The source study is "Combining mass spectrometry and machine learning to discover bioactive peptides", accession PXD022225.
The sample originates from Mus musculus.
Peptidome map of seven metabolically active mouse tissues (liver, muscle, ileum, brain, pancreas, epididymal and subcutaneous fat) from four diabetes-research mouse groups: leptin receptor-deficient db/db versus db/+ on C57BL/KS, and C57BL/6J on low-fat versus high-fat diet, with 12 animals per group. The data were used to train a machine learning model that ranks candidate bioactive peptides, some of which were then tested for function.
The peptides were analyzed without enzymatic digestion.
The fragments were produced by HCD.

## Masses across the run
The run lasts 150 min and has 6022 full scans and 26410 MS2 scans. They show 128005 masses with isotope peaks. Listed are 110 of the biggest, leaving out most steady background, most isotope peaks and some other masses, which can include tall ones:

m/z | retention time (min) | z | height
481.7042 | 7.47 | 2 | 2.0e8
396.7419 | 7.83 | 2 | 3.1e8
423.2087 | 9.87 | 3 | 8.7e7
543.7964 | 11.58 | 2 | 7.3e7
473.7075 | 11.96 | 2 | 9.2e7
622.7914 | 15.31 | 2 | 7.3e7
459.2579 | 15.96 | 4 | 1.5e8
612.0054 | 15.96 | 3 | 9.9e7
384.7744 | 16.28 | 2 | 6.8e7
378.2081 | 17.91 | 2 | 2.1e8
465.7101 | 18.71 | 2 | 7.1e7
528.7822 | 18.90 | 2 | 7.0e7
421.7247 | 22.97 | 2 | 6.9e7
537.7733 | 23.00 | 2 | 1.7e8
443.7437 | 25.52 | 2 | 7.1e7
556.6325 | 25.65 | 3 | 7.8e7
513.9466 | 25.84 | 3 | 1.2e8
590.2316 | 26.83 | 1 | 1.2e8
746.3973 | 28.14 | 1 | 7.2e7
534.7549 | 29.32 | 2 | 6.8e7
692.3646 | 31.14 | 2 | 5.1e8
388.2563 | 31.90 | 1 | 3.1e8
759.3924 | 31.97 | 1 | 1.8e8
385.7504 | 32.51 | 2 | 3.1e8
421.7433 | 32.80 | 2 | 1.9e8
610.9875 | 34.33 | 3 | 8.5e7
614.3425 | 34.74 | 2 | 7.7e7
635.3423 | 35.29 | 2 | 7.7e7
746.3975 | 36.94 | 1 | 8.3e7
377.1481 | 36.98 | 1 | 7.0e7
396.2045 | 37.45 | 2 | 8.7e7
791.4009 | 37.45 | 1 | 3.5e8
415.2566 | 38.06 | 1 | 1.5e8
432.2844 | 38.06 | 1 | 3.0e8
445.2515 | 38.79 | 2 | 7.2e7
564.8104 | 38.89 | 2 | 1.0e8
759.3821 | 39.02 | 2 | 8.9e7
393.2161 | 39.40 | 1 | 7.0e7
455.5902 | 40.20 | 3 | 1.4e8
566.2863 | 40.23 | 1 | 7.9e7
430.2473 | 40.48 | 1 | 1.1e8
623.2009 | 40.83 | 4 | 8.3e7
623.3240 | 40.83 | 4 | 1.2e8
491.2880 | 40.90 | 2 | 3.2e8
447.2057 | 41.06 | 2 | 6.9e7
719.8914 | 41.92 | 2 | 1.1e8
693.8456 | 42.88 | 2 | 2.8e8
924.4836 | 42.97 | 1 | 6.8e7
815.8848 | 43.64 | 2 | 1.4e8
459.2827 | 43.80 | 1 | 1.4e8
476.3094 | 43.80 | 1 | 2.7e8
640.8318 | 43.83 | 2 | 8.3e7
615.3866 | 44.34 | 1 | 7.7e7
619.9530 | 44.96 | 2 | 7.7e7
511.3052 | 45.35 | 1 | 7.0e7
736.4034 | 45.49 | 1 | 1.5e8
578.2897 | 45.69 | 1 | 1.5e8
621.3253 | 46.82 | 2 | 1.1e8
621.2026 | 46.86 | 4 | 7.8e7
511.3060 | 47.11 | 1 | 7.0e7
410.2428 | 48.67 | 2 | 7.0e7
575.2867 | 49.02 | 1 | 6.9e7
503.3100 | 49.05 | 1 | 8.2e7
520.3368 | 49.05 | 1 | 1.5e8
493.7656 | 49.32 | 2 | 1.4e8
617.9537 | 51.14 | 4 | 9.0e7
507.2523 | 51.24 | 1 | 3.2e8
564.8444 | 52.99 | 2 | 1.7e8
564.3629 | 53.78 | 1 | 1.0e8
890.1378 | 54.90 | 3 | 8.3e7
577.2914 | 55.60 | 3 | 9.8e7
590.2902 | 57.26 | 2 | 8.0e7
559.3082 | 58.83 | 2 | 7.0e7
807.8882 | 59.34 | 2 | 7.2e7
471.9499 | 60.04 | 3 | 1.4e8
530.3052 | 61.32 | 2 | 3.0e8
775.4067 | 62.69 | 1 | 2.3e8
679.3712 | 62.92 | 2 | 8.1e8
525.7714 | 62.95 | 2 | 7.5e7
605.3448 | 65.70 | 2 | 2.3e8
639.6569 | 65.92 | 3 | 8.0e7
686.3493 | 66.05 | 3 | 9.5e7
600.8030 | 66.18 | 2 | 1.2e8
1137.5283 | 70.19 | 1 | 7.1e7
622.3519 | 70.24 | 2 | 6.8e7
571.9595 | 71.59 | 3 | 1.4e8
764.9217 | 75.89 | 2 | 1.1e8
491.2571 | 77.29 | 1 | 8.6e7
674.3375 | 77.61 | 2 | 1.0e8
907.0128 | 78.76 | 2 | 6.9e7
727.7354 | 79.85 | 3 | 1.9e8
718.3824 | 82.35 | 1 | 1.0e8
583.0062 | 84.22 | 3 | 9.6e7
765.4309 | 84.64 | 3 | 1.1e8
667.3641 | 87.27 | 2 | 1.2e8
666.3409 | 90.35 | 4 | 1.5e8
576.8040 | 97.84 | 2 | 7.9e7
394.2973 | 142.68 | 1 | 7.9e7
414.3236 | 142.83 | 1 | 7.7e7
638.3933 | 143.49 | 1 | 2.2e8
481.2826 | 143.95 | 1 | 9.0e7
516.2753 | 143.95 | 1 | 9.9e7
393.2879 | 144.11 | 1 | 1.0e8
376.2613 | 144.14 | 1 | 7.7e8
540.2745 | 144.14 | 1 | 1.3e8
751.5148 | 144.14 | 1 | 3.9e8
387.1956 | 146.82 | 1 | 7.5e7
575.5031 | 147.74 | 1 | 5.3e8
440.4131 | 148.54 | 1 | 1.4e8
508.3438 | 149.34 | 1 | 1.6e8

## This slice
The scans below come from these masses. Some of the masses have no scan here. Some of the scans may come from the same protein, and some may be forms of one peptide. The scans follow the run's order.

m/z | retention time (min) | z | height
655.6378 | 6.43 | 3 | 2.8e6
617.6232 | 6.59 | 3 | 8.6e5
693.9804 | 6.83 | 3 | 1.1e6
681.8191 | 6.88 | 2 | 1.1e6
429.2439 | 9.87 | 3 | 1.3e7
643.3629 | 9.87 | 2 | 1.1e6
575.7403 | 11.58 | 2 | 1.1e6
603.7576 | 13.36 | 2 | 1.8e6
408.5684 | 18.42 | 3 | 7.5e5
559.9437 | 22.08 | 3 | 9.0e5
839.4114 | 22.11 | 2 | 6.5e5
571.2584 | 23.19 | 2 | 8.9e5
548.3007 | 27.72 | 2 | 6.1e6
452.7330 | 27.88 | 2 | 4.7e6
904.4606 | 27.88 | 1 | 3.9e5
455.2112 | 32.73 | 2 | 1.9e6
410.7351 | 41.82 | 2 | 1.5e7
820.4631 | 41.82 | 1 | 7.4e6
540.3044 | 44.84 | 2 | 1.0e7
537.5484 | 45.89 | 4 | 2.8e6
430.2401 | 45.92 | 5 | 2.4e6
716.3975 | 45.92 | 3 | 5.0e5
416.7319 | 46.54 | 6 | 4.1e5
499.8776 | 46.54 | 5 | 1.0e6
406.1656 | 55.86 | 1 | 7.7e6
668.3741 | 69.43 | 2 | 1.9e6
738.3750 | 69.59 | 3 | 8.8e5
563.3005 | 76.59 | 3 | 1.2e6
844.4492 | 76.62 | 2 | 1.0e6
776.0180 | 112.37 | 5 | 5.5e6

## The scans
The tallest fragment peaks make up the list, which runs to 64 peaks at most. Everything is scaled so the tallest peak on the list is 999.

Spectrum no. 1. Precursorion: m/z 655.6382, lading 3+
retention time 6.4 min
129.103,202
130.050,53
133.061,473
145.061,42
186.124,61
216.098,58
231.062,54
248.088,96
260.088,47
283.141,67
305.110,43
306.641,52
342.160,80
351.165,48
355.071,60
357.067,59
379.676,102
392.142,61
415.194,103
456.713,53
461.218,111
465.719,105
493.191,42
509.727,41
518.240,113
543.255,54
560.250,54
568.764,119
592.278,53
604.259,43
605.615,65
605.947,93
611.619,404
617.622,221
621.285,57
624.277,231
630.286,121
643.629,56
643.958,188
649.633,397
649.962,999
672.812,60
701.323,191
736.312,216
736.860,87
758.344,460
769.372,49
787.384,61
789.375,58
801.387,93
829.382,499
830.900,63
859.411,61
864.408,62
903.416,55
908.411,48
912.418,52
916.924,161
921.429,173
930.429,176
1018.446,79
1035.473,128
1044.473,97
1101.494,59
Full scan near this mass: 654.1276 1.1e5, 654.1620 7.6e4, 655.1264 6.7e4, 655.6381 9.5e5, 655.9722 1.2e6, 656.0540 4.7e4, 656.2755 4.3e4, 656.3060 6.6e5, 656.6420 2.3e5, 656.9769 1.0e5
Candidate: (+42.01)-SERQSAGATNGKDKTSGDN
Match confidence: almost certain, 99%
From: Calmodulin regulator protein PCP4 (Pcp4, P63054)
Fragment annotation:
130.050	b1
133.061	y1
145.061	int. SG
186.124	int. GK
216.098	int. QS
231.062	y2-NH3
248.088	y2
260.088	int. SGD
305.110	y3
306.641	b5-H2O^2
342.160	b6-H2O^2
351.165	b6^2
379.676	b7^2
392.142	y4
415.194	b3
456.713	b9-H2O^2
461.218	y9^2
465.719	b9^2
493.191	y5
509.727	y10-NH3^2
518.240	y10^2
543.255	b4
560.250	y11-NH3^2
568.764	y11^2
604.259	y6-NH3
621.285	y6
624.277	y13-NH3^2
630.286	b5
649.633	parent-H2O^3
649.962	parent-NH3^3
672.812	b13^2
701.323	b6
736.312	y7
736.860	b14^2
758.344	b7
787.384	b15^2
801.387	a8
829.382	b8
830.900	b16^2
859.411	b17^2
864.408	y8
903.416	y9-H2O
908.411	b18-NH3^2
912.418	b9-H2O
916.924	b18^2
921.429	y9
930.429	b9
1018.446	y10-NH3
1035.473	y10
1044.473	b10
1101.494	b11

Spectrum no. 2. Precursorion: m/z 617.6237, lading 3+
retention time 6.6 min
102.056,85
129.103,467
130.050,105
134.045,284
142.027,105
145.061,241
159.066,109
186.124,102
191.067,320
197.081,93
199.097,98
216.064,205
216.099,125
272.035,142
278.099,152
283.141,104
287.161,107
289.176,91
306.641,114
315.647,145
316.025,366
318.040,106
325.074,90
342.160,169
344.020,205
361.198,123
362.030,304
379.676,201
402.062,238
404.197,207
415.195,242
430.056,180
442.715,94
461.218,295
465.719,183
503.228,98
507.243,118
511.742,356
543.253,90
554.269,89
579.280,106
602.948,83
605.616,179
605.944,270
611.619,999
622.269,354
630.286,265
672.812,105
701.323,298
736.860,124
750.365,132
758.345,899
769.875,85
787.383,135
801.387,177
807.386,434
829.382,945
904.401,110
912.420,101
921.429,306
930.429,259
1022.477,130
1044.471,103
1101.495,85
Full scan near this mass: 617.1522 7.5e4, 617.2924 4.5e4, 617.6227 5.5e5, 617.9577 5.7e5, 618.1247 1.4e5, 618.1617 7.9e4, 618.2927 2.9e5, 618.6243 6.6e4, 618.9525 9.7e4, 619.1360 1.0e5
Compared with scan 1, this peptide measures about 114.04 Da lighter. Shared peaks include that scan's b8, b9, b9^2, b10, b11, b13^2, b14^2 and b15^2. Shifted by that mass: scan 1's y2 to 134.045 (y1 here), y3 to 191.067 (y2 here), y4 to 278.099 (y3 here), y6 to 507.243 (y5 here), y7 to 622.269 (y6 here).
Candidate: (+42.01)-SERQSAGATNGKDKTSGD
Match confidence: almost certain, 99%
From: Calmodulin regulator protein PCP4 (Pcp4, P63054)
Fragment annotation:
102.056	a1
130.050	b1
134.045	y1
145.061	int. SG
186.124	int. GK
191.067	y2
199.097	b3-H2O^2
216.099	int. QS
278.099	y3
306.641	b5-H2O^2
315.647	b5^2
342.160	b6-H2O^2
379.676	b7^2
404.197	y8^2
415.195	b3
461.218	y9^2
465.719	b9^2
503.228	y10-NH3^2
507.243	y5
511.742	y10^2
543.253	b4
611.619	parent-H2O^3
622.269	y6
630.286	b5
672.812	b13^2
701.323	b6
736.860	b14^2
750.365	y7
758.345	b7
787.383	b15^2
801.387	a8
807.386	y8
829.382	b8
904.401	y9-NH3
912.420	b9-H2O
921.429	y9
930.429	b9
1022.477	y10
1044.471	b10
1101.495	b11

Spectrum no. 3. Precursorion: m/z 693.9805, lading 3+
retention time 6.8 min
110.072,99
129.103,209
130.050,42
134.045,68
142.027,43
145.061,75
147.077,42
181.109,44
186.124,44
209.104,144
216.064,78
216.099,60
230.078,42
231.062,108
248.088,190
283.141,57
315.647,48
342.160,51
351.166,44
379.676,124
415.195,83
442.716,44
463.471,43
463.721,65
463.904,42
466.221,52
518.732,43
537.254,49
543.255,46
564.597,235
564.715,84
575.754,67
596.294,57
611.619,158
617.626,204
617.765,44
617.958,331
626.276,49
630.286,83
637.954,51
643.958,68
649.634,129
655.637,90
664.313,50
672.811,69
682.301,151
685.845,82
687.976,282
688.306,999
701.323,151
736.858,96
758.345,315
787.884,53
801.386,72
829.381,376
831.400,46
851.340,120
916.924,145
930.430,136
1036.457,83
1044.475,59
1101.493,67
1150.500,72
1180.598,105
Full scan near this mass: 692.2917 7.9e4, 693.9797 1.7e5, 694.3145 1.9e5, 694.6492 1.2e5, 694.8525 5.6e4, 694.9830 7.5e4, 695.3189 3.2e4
Relative to scan 1, this peptide measures about 115.03 Da heavier. Recurring here: that scan's b7^2, b8, b9, b10, b11, b13^2, b14^2 and b18^2. Moved by the same mass, divided by the ion's charge: scan 1's y1 to 248.088 (y2 here), y7 to 851.340 (y8 here), y9 to 1036.457 (y10 here), y9^2 to 518.732 (y10^2 here), y10 to 1150.500 (y11 here).
Candidate: (+42.01)-SERQSAGATNGKDKTSGDND
Match confidence: almost certain, 99%
From: Calmodulin regulator protein PCP4 (Pcp4, P63054)
Fragment annotation:
130.050	b1
134.045	y1
145.061	int. SG
186.124	int. GK
216.099	int. QS
230.078	y2-H2O
231.062	y2-NH3
248.088	y2
315.647	b5^2
342.160	b6-H2O^2
351.166	b6^2
379.676	b7^2
415.195	b3
518.732	y10^2
543.255	b4
575.754	y11^2
617.765	y12-NH3^2
626.276	y12^2
630.286	b5
672.811	b13^2
687.976	parent-H2O^3
688.306	parent-NH3^3
701.323	b6
736.858	b14^2
758.345	b7
801.386	a8
829.381	b8
851.340	y8
916.924	b18^2
930.430	b9
1036.457	y10
1044.475	b10
1101.493	b11
1150.500	y11

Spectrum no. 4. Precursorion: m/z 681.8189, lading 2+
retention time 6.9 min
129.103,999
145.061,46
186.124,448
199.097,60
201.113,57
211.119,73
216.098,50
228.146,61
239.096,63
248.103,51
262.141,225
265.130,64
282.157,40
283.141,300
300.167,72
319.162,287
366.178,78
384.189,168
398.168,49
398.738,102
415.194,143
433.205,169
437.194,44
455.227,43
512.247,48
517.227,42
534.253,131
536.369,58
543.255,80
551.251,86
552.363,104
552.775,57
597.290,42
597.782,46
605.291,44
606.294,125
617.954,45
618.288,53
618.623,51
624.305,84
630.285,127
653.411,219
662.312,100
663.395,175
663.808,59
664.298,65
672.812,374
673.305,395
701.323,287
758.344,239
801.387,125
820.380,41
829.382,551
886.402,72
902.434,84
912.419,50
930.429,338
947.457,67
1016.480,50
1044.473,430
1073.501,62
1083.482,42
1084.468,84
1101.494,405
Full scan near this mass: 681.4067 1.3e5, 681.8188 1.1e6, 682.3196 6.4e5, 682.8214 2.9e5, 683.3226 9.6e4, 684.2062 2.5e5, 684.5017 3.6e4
Against scan 2, this peptide measures about 488.23 Da lighter. Shared peaks include scan 2's b4, b5, b6, b7, b8, b9, b10 and b11. Shifted by that mass: scan 2's y7 to 262.141 (y2 here), y8 to 319.162 (y3 here), y9 to 433.205 (y4 here), y10 to 534.253 (y5 here).
Candidate: (+42.01)-SERQSAGATNGKD
Match confidence: almost certain, 99%
From: Calmodulin regulator protein PCP4 (Pcp4, P63054)
Fragment annotation:
186.124	int. GK
216.098	int. QS
262.141	y2
300.167	int. NGK
319.162	y3
398.168	b3-NH3
415.194	b3
433.205	y4
517.227	y5-NH3
534.253	y5
543.255	b4
551.251	b11^2
552.775	y11^2
605.291	y6
606.294	b12-H2O^2
630.285	b5
662.312	y7
672.812	parent-H2O^2
673.305	parent-NH3^2
701.323	b6
758.344	b7
801.387	a8
820.380	y9
829.382	b8
902.434	a9
912.419	b9-H2O
930.429	b9
1016.480	a10
1044.473	b10
1073.501	a11
1083.482	b11-H2O
1084.468	b11-NH3
1101.494	b11

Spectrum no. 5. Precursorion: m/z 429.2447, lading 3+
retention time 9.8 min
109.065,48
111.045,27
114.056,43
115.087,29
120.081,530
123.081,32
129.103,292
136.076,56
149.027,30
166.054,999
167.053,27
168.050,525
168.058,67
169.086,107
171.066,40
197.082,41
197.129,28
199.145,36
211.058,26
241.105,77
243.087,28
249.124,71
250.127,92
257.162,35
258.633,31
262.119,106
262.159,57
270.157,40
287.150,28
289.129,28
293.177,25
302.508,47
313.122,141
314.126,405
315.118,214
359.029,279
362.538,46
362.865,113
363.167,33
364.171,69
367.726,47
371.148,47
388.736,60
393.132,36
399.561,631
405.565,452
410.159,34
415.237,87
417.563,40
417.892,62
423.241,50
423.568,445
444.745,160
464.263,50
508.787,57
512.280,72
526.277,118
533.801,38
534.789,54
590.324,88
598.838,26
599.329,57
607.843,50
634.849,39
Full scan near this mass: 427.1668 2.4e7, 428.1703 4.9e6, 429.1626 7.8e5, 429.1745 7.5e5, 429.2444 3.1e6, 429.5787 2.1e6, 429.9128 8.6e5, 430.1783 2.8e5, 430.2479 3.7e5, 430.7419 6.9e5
Candidate: (+42.01)-ARPRPREYKA
Match confidence: almost certain, 99%
From: Hepatoma-derived growth factor-related protein 3 (Hdgfl3, Q9JMG7)
Fragment annotation:
114.056	b1
136.076	imm. Y
262.159	b4^2
270.157	b2
388.736	b6^2
423.241	parent-H2O^3
423.568	parent-NH3^3
444.745	b7-NH3^2
508.787	y8^2
526.277	b8-NH3^2
534.789	b8^2
590.324	b9-NH3^2
598.838	b9^2

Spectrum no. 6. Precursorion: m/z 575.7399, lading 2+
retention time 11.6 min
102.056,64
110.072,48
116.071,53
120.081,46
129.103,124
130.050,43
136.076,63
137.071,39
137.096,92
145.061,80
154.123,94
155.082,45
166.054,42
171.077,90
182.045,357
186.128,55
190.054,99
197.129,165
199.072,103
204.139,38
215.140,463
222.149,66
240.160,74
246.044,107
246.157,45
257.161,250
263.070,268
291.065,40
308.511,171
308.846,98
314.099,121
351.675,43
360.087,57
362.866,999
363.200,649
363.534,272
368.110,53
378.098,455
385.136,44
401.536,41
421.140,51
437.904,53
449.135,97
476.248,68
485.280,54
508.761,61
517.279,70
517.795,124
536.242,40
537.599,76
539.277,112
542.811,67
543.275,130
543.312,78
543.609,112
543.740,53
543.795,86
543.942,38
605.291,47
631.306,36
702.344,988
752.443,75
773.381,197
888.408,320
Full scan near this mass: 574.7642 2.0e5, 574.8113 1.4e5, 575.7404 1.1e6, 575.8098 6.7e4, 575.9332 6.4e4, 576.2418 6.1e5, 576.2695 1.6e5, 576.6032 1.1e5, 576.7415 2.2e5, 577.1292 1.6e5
Candidate: DM(+15.99)DAPETERA
Match confidence: almost certain, 99%
From: Calmodulin regulator protein PCP4 (Pcp4, P63054)
Fragment annotation:
102.056	imm. E
199.072	b2-CH4SO
246.157	y2
263.070	b2
314.099	b3-CH4SO
351.675	y6^2
360.087	b3-H2O
378.098	b3
385.136	b4-CH4SO
421.140	a4
449.135	b4
476.248	y4
543.740	parent-CH4SO^2
605.291	y5
702.344	y6
773.381	y7
888.408	y8

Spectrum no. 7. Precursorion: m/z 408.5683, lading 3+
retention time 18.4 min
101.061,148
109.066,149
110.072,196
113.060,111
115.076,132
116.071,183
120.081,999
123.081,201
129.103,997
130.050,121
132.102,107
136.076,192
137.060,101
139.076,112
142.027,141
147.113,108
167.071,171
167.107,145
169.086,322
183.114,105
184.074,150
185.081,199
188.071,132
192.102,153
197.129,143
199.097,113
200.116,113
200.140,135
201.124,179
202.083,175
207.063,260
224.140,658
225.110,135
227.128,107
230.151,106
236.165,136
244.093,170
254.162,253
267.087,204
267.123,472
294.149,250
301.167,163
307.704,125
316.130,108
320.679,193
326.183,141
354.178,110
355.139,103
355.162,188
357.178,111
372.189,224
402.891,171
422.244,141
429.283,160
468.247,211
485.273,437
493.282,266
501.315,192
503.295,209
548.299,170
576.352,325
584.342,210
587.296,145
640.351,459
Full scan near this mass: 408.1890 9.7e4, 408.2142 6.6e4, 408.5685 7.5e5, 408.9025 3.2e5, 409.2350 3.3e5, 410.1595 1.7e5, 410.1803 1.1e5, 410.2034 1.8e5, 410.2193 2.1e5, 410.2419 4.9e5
Candidate: KAGDLVFAKM(+15.99)K
Match confidence: almost certain, 99%
From: Hepatoma-derived growth factor-related protein 3 (Hdgfl3, Q9JMG7)
Fragment annotation:
120.081	imm. F
129.103	y1-H2O
147.113	y1
183.114	b2-NH3
200.140	b2
230.151	y2-CH4SO
244.093	int. AGD
294.149	y2
320.679	y5^2
354.178	b4-H2O
355.162	b4-NH3
357.178	int. AGDL
372.189	b4
402.891	parent-NH3^3
422.244	y3
429.283	y4-CH4SO
468.247	b5-NH3
485.273	b5
493.282	y4
548.299	y10^2
576.352	y5-CH4SO
584.342	b6
640.351	y5

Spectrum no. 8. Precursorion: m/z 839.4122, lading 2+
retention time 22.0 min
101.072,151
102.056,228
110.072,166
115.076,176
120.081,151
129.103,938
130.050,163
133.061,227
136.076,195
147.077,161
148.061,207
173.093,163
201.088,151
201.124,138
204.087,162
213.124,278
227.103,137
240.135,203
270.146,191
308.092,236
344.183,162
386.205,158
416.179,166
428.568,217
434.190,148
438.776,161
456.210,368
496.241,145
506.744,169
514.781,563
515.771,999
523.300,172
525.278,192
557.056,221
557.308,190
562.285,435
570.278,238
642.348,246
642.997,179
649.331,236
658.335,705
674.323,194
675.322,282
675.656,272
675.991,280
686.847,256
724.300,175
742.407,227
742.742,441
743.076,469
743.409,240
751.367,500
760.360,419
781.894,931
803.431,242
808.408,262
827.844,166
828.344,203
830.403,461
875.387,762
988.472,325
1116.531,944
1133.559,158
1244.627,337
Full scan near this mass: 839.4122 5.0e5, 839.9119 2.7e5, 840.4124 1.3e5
Candidate: DTRNTTADLQKAGEGT
Match confidence: almost certain, 99%
From: Hepatoma-derived growth factor-related protein 3 (Hdgfl3, Q9JMG7)
Fragment annotation:
101.072	imm. Q
102.056	y1-H2O
386.205	int. KAGE
416.179	y5-H2O
434.190	y5
562.285	y6
649.331	b12-H2O^2
658.335	b12^2
686.847	b13^2
751.367	b14^2
760.360	b7
781.894	y15^2
803.431	y8
830.403	parent-H2O^2
875.387	b8
988.472	b9
1116.531	b10
1244.627	b11

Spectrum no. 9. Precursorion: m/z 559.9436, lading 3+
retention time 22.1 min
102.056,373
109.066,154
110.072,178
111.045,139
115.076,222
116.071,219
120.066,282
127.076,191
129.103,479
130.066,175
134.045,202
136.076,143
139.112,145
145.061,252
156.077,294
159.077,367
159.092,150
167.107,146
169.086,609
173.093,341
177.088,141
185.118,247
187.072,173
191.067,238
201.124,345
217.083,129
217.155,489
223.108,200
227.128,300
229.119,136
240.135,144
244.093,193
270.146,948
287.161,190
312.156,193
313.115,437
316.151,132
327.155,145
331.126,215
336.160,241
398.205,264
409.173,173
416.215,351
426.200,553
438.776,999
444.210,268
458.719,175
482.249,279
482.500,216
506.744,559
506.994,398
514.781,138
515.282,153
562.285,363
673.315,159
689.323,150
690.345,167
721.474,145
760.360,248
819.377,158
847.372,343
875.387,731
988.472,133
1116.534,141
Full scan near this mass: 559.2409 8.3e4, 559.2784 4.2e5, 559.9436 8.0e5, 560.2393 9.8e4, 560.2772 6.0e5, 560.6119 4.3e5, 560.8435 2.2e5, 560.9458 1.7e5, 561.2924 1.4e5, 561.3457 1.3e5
Same neutral mass as scan 8, in a different charge state and at about the same time. The peaks in common include that scan's b7, b8, b9, b10 and y6.
Candidate: DTRNTTADLQKAGEGT
Match confidence: almost certain, 99%
From: Hepatoma-derived growth factor-related protein 3 (Hdgfl3, Q9JMG7)
Fragment annotation:
102.056	y1-H2O
120.066	y1
159.077	y2-H2O
177.088	y2
217.083	b2
244.093	int. GEG
336.160	b6-H2O^2
562.285	y6
673.315	y7-NH3
689.323	b6
690.345	y7
760.360	b7
875.387	b8
988.472	b9
1116.534	b10

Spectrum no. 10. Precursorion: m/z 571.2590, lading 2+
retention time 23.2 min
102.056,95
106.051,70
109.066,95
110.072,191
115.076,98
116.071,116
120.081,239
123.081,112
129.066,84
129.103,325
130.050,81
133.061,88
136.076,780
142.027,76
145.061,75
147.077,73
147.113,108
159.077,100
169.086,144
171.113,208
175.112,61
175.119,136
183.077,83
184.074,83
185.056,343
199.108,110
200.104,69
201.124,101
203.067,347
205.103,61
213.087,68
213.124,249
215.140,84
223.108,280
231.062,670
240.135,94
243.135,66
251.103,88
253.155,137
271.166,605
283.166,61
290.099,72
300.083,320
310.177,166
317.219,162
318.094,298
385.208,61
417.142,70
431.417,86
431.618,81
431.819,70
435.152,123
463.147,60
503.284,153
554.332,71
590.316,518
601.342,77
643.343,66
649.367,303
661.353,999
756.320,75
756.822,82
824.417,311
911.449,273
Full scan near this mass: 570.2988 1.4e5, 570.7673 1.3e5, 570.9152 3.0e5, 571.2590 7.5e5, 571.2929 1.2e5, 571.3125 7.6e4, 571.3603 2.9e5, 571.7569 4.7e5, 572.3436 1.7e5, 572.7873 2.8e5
Candidate: DDSYASGEGLK
Match confidence: almost certain, 99%
From: IQ motif and SEC7 domain-containing protein 1 (Iqsec1, Q8R0S2)
Fragment annotation:
102.056	imm. E
129.103	y1-H2O
136.076	imm. Y
145.061	int. SG
147.113	y1
159.077	int. AS
171.113	int. GL
203.067	a2
223.108	int. SY-CO
231.062	b2
251.103	int. SY
290.099	a3
300.083	b3-H2O
317.219	y3
318.094	b3
463.147	b4-H2O
503.284	y5
590.316	y6
643.343	y7-H2O
661.353	y7
824.417	y8
911.449	y9

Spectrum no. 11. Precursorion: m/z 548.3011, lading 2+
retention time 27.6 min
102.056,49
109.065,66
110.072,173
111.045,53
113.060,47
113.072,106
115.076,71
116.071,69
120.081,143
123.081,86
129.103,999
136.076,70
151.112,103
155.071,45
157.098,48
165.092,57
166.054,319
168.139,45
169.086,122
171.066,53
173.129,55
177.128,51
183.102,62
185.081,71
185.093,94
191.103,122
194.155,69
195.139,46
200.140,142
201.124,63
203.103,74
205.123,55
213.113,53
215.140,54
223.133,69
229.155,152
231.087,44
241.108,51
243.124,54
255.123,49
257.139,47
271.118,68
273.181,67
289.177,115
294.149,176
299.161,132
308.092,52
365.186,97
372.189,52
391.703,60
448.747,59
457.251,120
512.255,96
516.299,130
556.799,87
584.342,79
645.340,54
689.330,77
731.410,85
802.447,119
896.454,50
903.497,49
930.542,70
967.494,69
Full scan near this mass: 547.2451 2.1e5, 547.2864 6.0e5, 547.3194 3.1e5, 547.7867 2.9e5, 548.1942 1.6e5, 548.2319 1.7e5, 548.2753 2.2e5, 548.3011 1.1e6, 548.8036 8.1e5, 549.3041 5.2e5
Relative to scan 7, the neutral mass is about 128.10 Da lighter. Recurring here: that scan's b2, b4 and b6. Moved by the same mass: that scan's y2 to 166.054 (y1 here), y3 to 294.149 (y2 here), y4 to 365.186 (y3 here), y5 to 512.255 (y4 here).
Candidate: KAGDLVFAKM(+15.99)
Match confidence: almost certain, 99%
From: Hepatoma-derived growth factor-related protein 3 (Hdgfl3, Q9JMG7)
Fragment annotation:
102.056	y1-CH4SO
120.081	imm. F
166.054	y1
200.140	b2
294.149	y2
365.186	y3
372.189	b4
512.255	y4
516.299	parent-CH4SO^2
584.342	b6
731.410	b7
802.447	b8
896.454	y8
903.497	y9-CH4SO
930.542	b9
967.494	y9

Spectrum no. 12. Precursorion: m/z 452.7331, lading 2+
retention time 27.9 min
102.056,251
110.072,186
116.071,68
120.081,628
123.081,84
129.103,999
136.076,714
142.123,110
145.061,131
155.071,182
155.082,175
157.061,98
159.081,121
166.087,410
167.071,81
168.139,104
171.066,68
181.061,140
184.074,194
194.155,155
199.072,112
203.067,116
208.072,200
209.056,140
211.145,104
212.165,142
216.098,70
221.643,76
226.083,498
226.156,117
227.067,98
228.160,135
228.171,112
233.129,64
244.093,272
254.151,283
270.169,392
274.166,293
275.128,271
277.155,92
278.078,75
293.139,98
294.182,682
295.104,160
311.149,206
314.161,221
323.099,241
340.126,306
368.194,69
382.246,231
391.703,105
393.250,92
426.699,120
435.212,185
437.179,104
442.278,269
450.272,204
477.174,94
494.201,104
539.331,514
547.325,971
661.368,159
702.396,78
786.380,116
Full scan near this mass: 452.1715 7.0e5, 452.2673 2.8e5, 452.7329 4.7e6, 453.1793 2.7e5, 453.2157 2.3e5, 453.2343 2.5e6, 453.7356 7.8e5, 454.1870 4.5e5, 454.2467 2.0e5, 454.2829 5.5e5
Candidate: ENNPGVKF
Match confidence: almost certain, 99%
From: Hepatoma-derived growth factor-related protein 3 (Hdgfl3, Q9JMG7)
Fragment annotation:
102.056	a1
120.081	imm. F
166.087	y1
216.098	a2
226.083	b2-H2O
227.067	b2-NH3
244.093	b2
254.151	int. PGV
274.166	y5^2
277.155	y2-NH3
294.182	y2
340.126	b3-H2O
368.194	int. NPGV
382.246	int. PGVK
393.250	y3
437.179	b4-H2O
450.272	y4
494.201	b5-H2O
547.325	y5
661.368	y6

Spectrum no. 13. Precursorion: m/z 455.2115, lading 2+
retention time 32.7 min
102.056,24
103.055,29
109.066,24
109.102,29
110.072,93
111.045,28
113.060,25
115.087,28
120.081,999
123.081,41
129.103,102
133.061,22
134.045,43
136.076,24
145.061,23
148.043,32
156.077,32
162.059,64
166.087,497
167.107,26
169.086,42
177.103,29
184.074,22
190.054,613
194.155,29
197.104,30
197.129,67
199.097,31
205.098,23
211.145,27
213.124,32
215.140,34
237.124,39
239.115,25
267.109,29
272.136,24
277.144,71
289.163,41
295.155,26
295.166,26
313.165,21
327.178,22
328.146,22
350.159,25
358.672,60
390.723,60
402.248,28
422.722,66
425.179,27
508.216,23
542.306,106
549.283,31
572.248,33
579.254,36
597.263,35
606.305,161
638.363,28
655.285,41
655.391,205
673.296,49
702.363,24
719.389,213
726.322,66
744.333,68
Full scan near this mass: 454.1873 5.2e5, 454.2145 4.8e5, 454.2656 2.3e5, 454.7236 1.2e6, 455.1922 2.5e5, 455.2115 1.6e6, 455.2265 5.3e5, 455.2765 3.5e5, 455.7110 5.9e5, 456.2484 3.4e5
Candidate: FGTHETAF
Match confidence: highly likely, 95%
From: Hepatoma-derived growth factor-related protein 3 (Hdgfl3, Q9JMG7) (or a close relative)
Fragment annotation:
102.056	imm. E
110.072	imm. H
120.081	imm. F
166.087	y1
177.103	a2
205.098	b2
237.124	y2
239.115	int. TH
267.109	int. HE
328.146	b6-H2O^2
425.179	int. GTHE
572.248	b5
655.285	b6-H2O
673.296	b6
726.322	b7-H2O
744.333	b7

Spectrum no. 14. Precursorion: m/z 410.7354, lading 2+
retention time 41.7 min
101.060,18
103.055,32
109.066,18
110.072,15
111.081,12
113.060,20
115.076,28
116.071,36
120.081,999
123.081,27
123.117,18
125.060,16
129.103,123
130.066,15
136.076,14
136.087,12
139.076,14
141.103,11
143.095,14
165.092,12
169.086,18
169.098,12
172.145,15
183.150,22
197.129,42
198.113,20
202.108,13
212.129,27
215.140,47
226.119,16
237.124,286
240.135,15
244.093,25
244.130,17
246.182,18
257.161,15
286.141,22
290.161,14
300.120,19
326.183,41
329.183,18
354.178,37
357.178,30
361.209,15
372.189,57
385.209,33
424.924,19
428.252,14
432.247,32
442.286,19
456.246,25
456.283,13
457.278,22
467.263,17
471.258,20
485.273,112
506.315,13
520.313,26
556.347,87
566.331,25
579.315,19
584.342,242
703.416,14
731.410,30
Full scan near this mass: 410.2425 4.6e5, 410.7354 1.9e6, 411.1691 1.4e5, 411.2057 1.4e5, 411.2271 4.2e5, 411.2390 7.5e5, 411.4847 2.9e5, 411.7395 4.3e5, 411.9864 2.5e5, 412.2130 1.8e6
Relative to scan 11, this peptide measures about 275.13 Da lighter. The peaks in common include scan 11's b4, b6 and b7. Moved by the same mass: that scan's y4 to 237.124 (y2 here).
Candidate: KAGDLVFA
Match confidence: highly likely, 90%
From: Hepatoma-derived growth factor-related protein 3 (Hdgfl3, Q9JMG7)
Fragment annotation:
120.081	imm. F
172.145	a2
237.124	y2
240.135	b3-NH3
244.093	int. AGD
257.161	b3
286.141	int. GDL
354.178	b4-H2O
357.178	int. AGDL
372.189	b4
385.209	int. GDLV
457.278	a5
467.263	b5-H2O
485.273	b5
556.347	a6
566.331	b6-H2O
584.342	b6
703.416	a7
731.410	b7

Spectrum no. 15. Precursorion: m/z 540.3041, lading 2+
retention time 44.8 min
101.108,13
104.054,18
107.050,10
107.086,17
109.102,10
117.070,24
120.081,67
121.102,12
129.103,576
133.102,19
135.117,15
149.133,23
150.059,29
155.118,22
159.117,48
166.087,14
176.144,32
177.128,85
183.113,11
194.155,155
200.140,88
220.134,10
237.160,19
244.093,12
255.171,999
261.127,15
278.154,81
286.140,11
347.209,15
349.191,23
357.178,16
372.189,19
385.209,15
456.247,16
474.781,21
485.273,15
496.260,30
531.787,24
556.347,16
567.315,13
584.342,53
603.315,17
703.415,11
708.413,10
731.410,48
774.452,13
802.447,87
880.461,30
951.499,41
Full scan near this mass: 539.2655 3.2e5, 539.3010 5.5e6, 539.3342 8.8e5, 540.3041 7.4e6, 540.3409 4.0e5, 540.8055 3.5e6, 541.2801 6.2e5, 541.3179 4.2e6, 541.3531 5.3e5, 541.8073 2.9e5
Compared with scan 11, the neutral mass is about 15.99 Da lighter. The peaks in common include that scan's b2, b4, b6, b7 and b8. Shifted by that mass: scan 11's y1 to 150.059, y2 to 278.154, y3 to 349.191, y4 to 496.260, y8 to 880.461.
Candidate: KAGDLVFAKM
Match confidence: almost certain, 99%
From: Hepatoma-derived growth factor-related protein 3 (Hdgfl3, Q9JMG7)
Fragment annotation:
101.108	a1
104.054	imm. M
120.081	imm. F
150.059	y1
183.113	b2-NH3
200.140	b2
244.093	int. AGD
261.127	y2-NH3
278.154	y2
286.140	int. GDL
347.209	int. FAK
349.191	y3
357.178	int. AGDL
372.189	b4
385.209	int. GDLV
485.273	b5
496.260	y4
531.787	parent-NH3^2
556.347	a6
567.315	b6-NH3
584.342	b6
703.415	a7
708.413	y6
731.410	b7
774.452	a8
802.447	b8
880.461	y8
951.499	y9

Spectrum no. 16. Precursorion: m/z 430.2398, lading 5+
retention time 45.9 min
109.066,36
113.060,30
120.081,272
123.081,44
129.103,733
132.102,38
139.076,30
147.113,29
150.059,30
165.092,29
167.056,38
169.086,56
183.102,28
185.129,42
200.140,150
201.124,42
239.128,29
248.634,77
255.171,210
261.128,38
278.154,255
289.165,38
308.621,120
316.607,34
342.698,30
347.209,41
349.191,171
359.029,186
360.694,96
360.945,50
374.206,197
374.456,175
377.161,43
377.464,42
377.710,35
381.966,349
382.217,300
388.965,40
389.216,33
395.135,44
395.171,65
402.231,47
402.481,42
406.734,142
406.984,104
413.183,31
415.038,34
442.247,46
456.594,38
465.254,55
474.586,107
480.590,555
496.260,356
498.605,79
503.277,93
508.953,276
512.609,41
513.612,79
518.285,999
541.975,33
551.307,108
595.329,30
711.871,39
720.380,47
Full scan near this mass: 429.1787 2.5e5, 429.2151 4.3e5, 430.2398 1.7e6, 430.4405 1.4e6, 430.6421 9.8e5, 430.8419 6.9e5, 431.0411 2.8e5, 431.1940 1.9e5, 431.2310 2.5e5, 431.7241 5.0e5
Relative to scan 15, this peptide measures about 1067.57 Da heavier. The peaks in common include scan 15's y1, y2, y3 and y4.
Candidate: (+42.01)-ARPRPREYKAGDLVFAKM
Match confidence: highly likely, 90%
From: Hepatoma-derived growth factor-related protein 3 (Hdgfl3, Q9JMG7)
Fragment annotation:
120.081	imm. F
150.059	y1
248.634	y4^2
261.128	y2-NH3
278.154	y2
347.209	int. FAK
349.191	y3
442.247	b11^3
480.590	b12^3
496.260	y4
518.285	b13^3
551.307	b14^3
595.329	y5
711.871	b12-NH3^2
720.380	b12^2

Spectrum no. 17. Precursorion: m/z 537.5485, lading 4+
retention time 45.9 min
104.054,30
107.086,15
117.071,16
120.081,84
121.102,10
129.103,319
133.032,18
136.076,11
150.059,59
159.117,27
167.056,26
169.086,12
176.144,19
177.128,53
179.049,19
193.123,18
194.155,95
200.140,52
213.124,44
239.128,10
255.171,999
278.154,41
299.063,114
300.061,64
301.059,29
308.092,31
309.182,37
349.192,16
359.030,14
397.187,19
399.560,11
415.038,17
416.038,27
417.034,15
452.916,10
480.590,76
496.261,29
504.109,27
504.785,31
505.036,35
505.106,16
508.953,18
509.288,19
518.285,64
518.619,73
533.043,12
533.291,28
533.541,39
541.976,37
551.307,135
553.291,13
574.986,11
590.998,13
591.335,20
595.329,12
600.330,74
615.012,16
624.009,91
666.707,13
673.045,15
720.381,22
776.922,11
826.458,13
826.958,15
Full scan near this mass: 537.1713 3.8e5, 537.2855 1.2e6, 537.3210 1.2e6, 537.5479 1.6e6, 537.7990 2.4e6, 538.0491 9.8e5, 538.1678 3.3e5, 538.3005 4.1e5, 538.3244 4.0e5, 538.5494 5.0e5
The same neutral mass as scan 16, at another charge and at about the same time. Recurring here: scan 16's b12^3, b13^3, b14^3, y1, y2, y3, y4 and y5.
Candidate: (+42.01)-ARPRPREYKAGDLVFAKM
Match confidence: highly likely, 90%
From: Hepatoma-derived growth factor-related protein 3 (Hdgfl3, Q9JMG7)
Fragment annotation:
104.054	imm. M
120.081	imm. F
136.076	imm. Y
150.059	y1
278.154	y2
349.192	y3
399.560	b9^3
480.590	b12^3
496.261	y4
509.288	y17^4
518.285	b13^3
518.619	b13^3 iso1
533.043	parent-H2O^4
533.291	parent-NH3^4
533.541	parent-NH3^4 iso1
551.307	b14^3
595.329	y5
600.330	b15^3
624.009	b16^3
666.707	b17^3
720.381	b12^2
776.922	b13^2
826.458	b14^2
826.958	b14^2 iso1

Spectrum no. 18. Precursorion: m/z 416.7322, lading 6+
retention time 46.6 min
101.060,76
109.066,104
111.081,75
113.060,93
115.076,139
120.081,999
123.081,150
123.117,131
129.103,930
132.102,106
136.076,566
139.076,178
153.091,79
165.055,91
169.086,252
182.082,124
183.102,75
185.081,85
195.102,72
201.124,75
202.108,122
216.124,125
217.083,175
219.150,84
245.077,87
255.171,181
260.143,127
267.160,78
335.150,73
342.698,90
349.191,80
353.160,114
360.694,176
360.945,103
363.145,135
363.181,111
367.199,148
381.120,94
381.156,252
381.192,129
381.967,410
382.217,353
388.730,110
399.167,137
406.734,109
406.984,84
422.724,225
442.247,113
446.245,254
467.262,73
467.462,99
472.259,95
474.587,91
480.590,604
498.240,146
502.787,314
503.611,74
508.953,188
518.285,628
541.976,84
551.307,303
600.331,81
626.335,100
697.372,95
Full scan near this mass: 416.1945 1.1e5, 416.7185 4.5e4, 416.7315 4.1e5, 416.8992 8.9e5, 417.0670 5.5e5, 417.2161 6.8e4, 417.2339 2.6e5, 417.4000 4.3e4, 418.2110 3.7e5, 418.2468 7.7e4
Relative to scan 17, the neutral mass is about 348.18 Da heavier. Recurring here: scan 17's b12^3, b13^3, b14^3 and b15^3. Moved by the same mass: scan 17's y1 to 498.240 (y4 here), y2 to 626.335 (y5 here), y3 to 697.372 (y6 here).
Candidate: (+42.01)-ARPRPREYKAGDLVFAKMKGY
Match confidence: almost certain, 99%
From: Hepatoma-derived growth factor-related protein 3 (Hdgfl3, Q9JMG7)
Fragment annotation:
120.081	imm. F
136.076	imm. Y
182.082	y1
349.191	y6^2
367.199	y3
422.724	y7^2
442.247	b11^3
472.259	y8^2
480.590	b12^3
498.240	y4
518.285	b13^3
551.307	b14^3
600.331	b15^3
626.335	y5
697.372	y6

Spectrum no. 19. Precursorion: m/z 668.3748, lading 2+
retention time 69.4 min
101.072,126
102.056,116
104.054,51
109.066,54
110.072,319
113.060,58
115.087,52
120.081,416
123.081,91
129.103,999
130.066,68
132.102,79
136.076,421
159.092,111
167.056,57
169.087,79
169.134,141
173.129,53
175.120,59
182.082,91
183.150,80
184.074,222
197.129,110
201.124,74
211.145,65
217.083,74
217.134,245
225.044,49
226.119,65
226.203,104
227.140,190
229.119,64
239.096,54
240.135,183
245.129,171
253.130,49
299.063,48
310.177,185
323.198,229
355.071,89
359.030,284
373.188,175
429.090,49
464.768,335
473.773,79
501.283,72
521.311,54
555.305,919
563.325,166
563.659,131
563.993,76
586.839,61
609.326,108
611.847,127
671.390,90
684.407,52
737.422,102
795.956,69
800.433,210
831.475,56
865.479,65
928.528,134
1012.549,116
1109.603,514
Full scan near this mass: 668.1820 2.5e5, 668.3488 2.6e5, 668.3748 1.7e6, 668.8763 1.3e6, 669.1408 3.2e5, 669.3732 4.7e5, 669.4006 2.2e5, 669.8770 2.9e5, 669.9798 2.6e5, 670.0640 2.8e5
Candidate: (+42.01)-ALPFQKGLEKY
Match confidence: almost certain, 99%
From: Tropomodulin-2 (Tmod2, Q9JKK7)
Fragment annotation:
101.072	imm. Q
102.056	imm. E
120.081	imm. F
136.076	imm. Y
182.082	y1
227.140	b2
310.177	y2
373.188	int. PFQ
501.283	int. PFQK
555.305	y9^2
609.326	y5
611.847	y10^2
671.390	int. PFQKGL
737.422	y6
865.479	y7
1012.549	y8
1109.603	y9

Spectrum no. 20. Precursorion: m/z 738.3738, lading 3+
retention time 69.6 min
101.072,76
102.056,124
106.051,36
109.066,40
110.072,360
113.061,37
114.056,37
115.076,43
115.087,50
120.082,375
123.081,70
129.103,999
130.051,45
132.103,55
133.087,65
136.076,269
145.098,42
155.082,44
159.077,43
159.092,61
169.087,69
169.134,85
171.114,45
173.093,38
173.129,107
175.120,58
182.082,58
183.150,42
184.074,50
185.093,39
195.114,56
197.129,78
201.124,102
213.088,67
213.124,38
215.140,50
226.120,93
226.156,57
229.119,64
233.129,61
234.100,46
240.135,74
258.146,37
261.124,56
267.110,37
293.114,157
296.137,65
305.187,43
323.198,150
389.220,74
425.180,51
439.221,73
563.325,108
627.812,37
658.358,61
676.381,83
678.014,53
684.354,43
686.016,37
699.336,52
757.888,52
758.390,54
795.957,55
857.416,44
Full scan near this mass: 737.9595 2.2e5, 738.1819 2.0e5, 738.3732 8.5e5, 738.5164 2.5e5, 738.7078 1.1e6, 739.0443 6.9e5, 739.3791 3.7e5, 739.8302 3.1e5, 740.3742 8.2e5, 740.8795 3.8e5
Candidate: GTHETAFLGPKDLFPYKEY
Match confidence: almost certain, 99%
From: Hepatoma-derived growth factor-related protein 3 (Hdgfl3, Q9JMG7)
Fragment annotation:
102.056	imm. E
110.072	imm. H
120.082	imm. F
136.076	imm. Y
159.077	b2
182.082	y1
293.114	y2-H2O
296.137	b3
389.220	int. PYK
425.180	b4
439.221	y3
627.812	b12^2
684.354	b13^2
699.336	y5
757.888	b14^2
758.390	b14^2 iso1
857.416	b8

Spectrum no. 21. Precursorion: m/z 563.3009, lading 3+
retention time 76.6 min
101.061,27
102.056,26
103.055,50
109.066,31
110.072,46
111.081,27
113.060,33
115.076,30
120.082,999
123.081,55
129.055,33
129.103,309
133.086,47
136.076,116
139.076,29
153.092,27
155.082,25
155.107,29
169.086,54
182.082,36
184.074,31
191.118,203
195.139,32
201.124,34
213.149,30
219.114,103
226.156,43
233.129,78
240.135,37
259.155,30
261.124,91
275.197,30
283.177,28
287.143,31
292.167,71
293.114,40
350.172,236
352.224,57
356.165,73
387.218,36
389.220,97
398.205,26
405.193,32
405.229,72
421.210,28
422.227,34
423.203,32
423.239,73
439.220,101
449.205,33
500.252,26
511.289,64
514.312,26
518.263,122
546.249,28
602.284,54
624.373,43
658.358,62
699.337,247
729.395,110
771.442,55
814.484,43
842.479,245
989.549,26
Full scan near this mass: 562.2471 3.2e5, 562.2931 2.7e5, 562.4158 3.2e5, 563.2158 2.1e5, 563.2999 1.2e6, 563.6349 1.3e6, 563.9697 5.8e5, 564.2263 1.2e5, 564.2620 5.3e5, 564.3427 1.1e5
Relative to scan 20, this peptide measures about 525.22 Da lighter. Recurring here: scan 20's y1, y3 and y5.
Candidate: AFLGPKDLFPYKEY
Match confidence: almost certain, 99%
From: Hepatoma-derived growth factor-related protein 3 (Hdgfl3, Q9JMG7)
Fragment annotation:
102.056	imm. E
120.082	imm. F
136.076	imm. Y
155.082	int. GP
182.082	y1
191.118	a2
219.114	b2
226.156	int. PK
233.129	int. PY-CO
261.124	int. PY
283.177	int. GPK
292.167	int. YK
293.114	y2-H2O
350.172	y5^2
389.220	b4
398.205	int. GPKD
421.210	y3-H2O
439.220	y3
518.263	int. PYKE
602.284	y4
699.337	y5
729.395	b7
814.484	a8
842.479	b8
989.549	b9

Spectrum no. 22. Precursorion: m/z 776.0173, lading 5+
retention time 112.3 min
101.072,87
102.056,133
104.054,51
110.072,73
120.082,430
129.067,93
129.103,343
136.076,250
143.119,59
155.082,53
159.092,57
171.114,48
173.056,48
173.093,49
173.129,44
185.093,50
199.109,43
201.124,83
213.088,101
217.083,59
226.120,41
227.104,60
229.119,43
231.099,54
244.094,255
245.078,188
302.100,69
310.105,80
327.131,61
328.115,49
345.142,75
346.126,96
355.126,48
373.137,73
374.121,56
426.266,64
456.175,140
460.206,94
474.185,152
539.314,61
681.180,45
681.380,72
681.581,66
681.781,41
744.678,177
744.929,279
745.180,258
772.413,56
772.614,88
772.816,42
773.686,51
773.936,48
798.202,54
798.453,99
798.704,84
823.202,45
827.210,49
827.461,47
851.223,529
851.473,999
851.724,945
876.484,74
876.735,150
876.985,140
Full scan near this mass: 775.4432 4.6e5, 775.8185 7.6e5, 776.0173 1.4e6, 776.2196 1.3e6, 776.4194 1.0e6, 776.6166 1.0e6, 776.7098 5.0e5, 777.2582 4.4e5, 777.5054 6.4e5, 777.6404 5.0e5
Candidate: not identified

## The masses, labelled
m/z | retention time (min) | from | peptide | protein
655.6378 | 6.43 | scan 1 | (+42.01)-SERQSAGATNGKDKTSGDN | Pcp4
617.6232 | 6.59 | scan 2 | (+42.01)-SERQSAGATNGKDKTSGD | Pcp4
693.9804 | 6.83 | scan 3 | (+42.01)-SERQSAGATNGKDKTSGDND | Pcp4
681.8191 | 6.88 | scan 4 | (+42.01)-SERQSAGATNGKD | Pcp4
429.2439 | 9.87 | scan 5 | (+42.01)-ARPRPREYKA | Hdgfl3
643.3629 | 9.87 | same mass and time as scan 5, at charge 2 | (+42.01)-ARPRPREYKA | Hdgfl3
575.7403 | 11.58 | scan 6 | DM(+15.99)DAPETERA | Pcp4
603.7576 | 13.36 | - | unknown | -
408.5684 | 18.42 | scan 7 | KAGDLVFAKM(+15.99)K | Hdgfl3
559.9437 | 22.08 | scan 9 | DTRNTTADLQKAGEGT | Hdgfl3
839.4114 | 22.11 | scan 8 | DTRNTTADLQKAGEGT | Hdgfl3
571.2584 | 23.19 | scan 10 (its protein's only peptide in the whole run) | DDSYASGEGLK | Iqsec1 (rests on one peptide)
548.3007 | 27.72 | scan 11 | KAGDLVFAKM(+15.99) | Hdgfl3
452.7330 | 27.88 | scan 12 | ENNPGVKF | Hdgfl3
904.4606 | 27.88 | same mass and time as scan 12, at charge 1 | ENNPGVKF | Hdgfl3
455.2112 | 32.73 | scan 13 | FGTHETAF | Hdgfl3 (or a close relative)
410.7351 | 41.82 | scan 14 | KAGDLVFA | Hdgfl3
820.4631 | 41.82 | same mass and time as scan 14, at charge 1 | KAGDLVFA | Hdgfl3
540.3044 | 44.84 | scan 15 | KAGDLVFAKM | Hdgfl3
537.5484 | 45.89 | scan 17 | (+42.01)-ARPRPREYKAGDLVFAKM | Hdgfl3
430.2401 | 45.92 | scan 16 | (+42.01)-ARPRPREYKAGDLVFAKM | Hdgfl3
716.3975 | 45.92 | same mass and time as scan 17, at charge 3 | (+42.01)-ARPRPREYKAGDLVFAKM | Hdgfl3
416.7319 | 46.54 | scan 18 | (+42.01)-ARPRPREYKAGDLVFAKMKGY | Hdgfl3
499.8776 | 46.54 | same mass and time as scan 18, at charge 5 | (+42.01)-ARPRPREYKAGDLVFAKMKGY | Hdgfl3
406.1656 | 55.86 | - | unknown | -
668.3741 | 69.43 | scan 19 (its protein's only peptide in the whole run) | (+42.01)-ALPFQKGLEKY | Tmod2 (rests on one peptide)
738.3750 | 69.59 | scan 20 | GTHETAFLGPKDLFPYKEY | Hdgfl3
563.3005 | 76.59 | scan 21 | AFLGPKDLFPYKEY | Hdgfl3
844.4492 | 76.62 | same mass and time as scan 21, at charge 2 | AFLGPKDLFPYKEY | Hdgfl3
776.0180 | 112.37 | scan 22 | unknown | -

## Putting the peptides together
- Scans 1, 2, 3, 4 and 6: 5 peptides of Calmodulin regulator protein PCP4 (Pcp4, P63054). These scans cover residues 2-21 and 33-42 of its 62 residues.
- Scans 5, 7, 8, 9, 11, 12, 13, 14, 15, 16, 17, 18, 20 and 21: 11 peptides of Hepatoma-derived growth factor-related protein 3 (Hdgfl3, Q9JMG7). These scans cover residues 2-22, 49-68, 89-96 and 187-202 of its 202 residues. 1 of the peptides could also come from a close relative.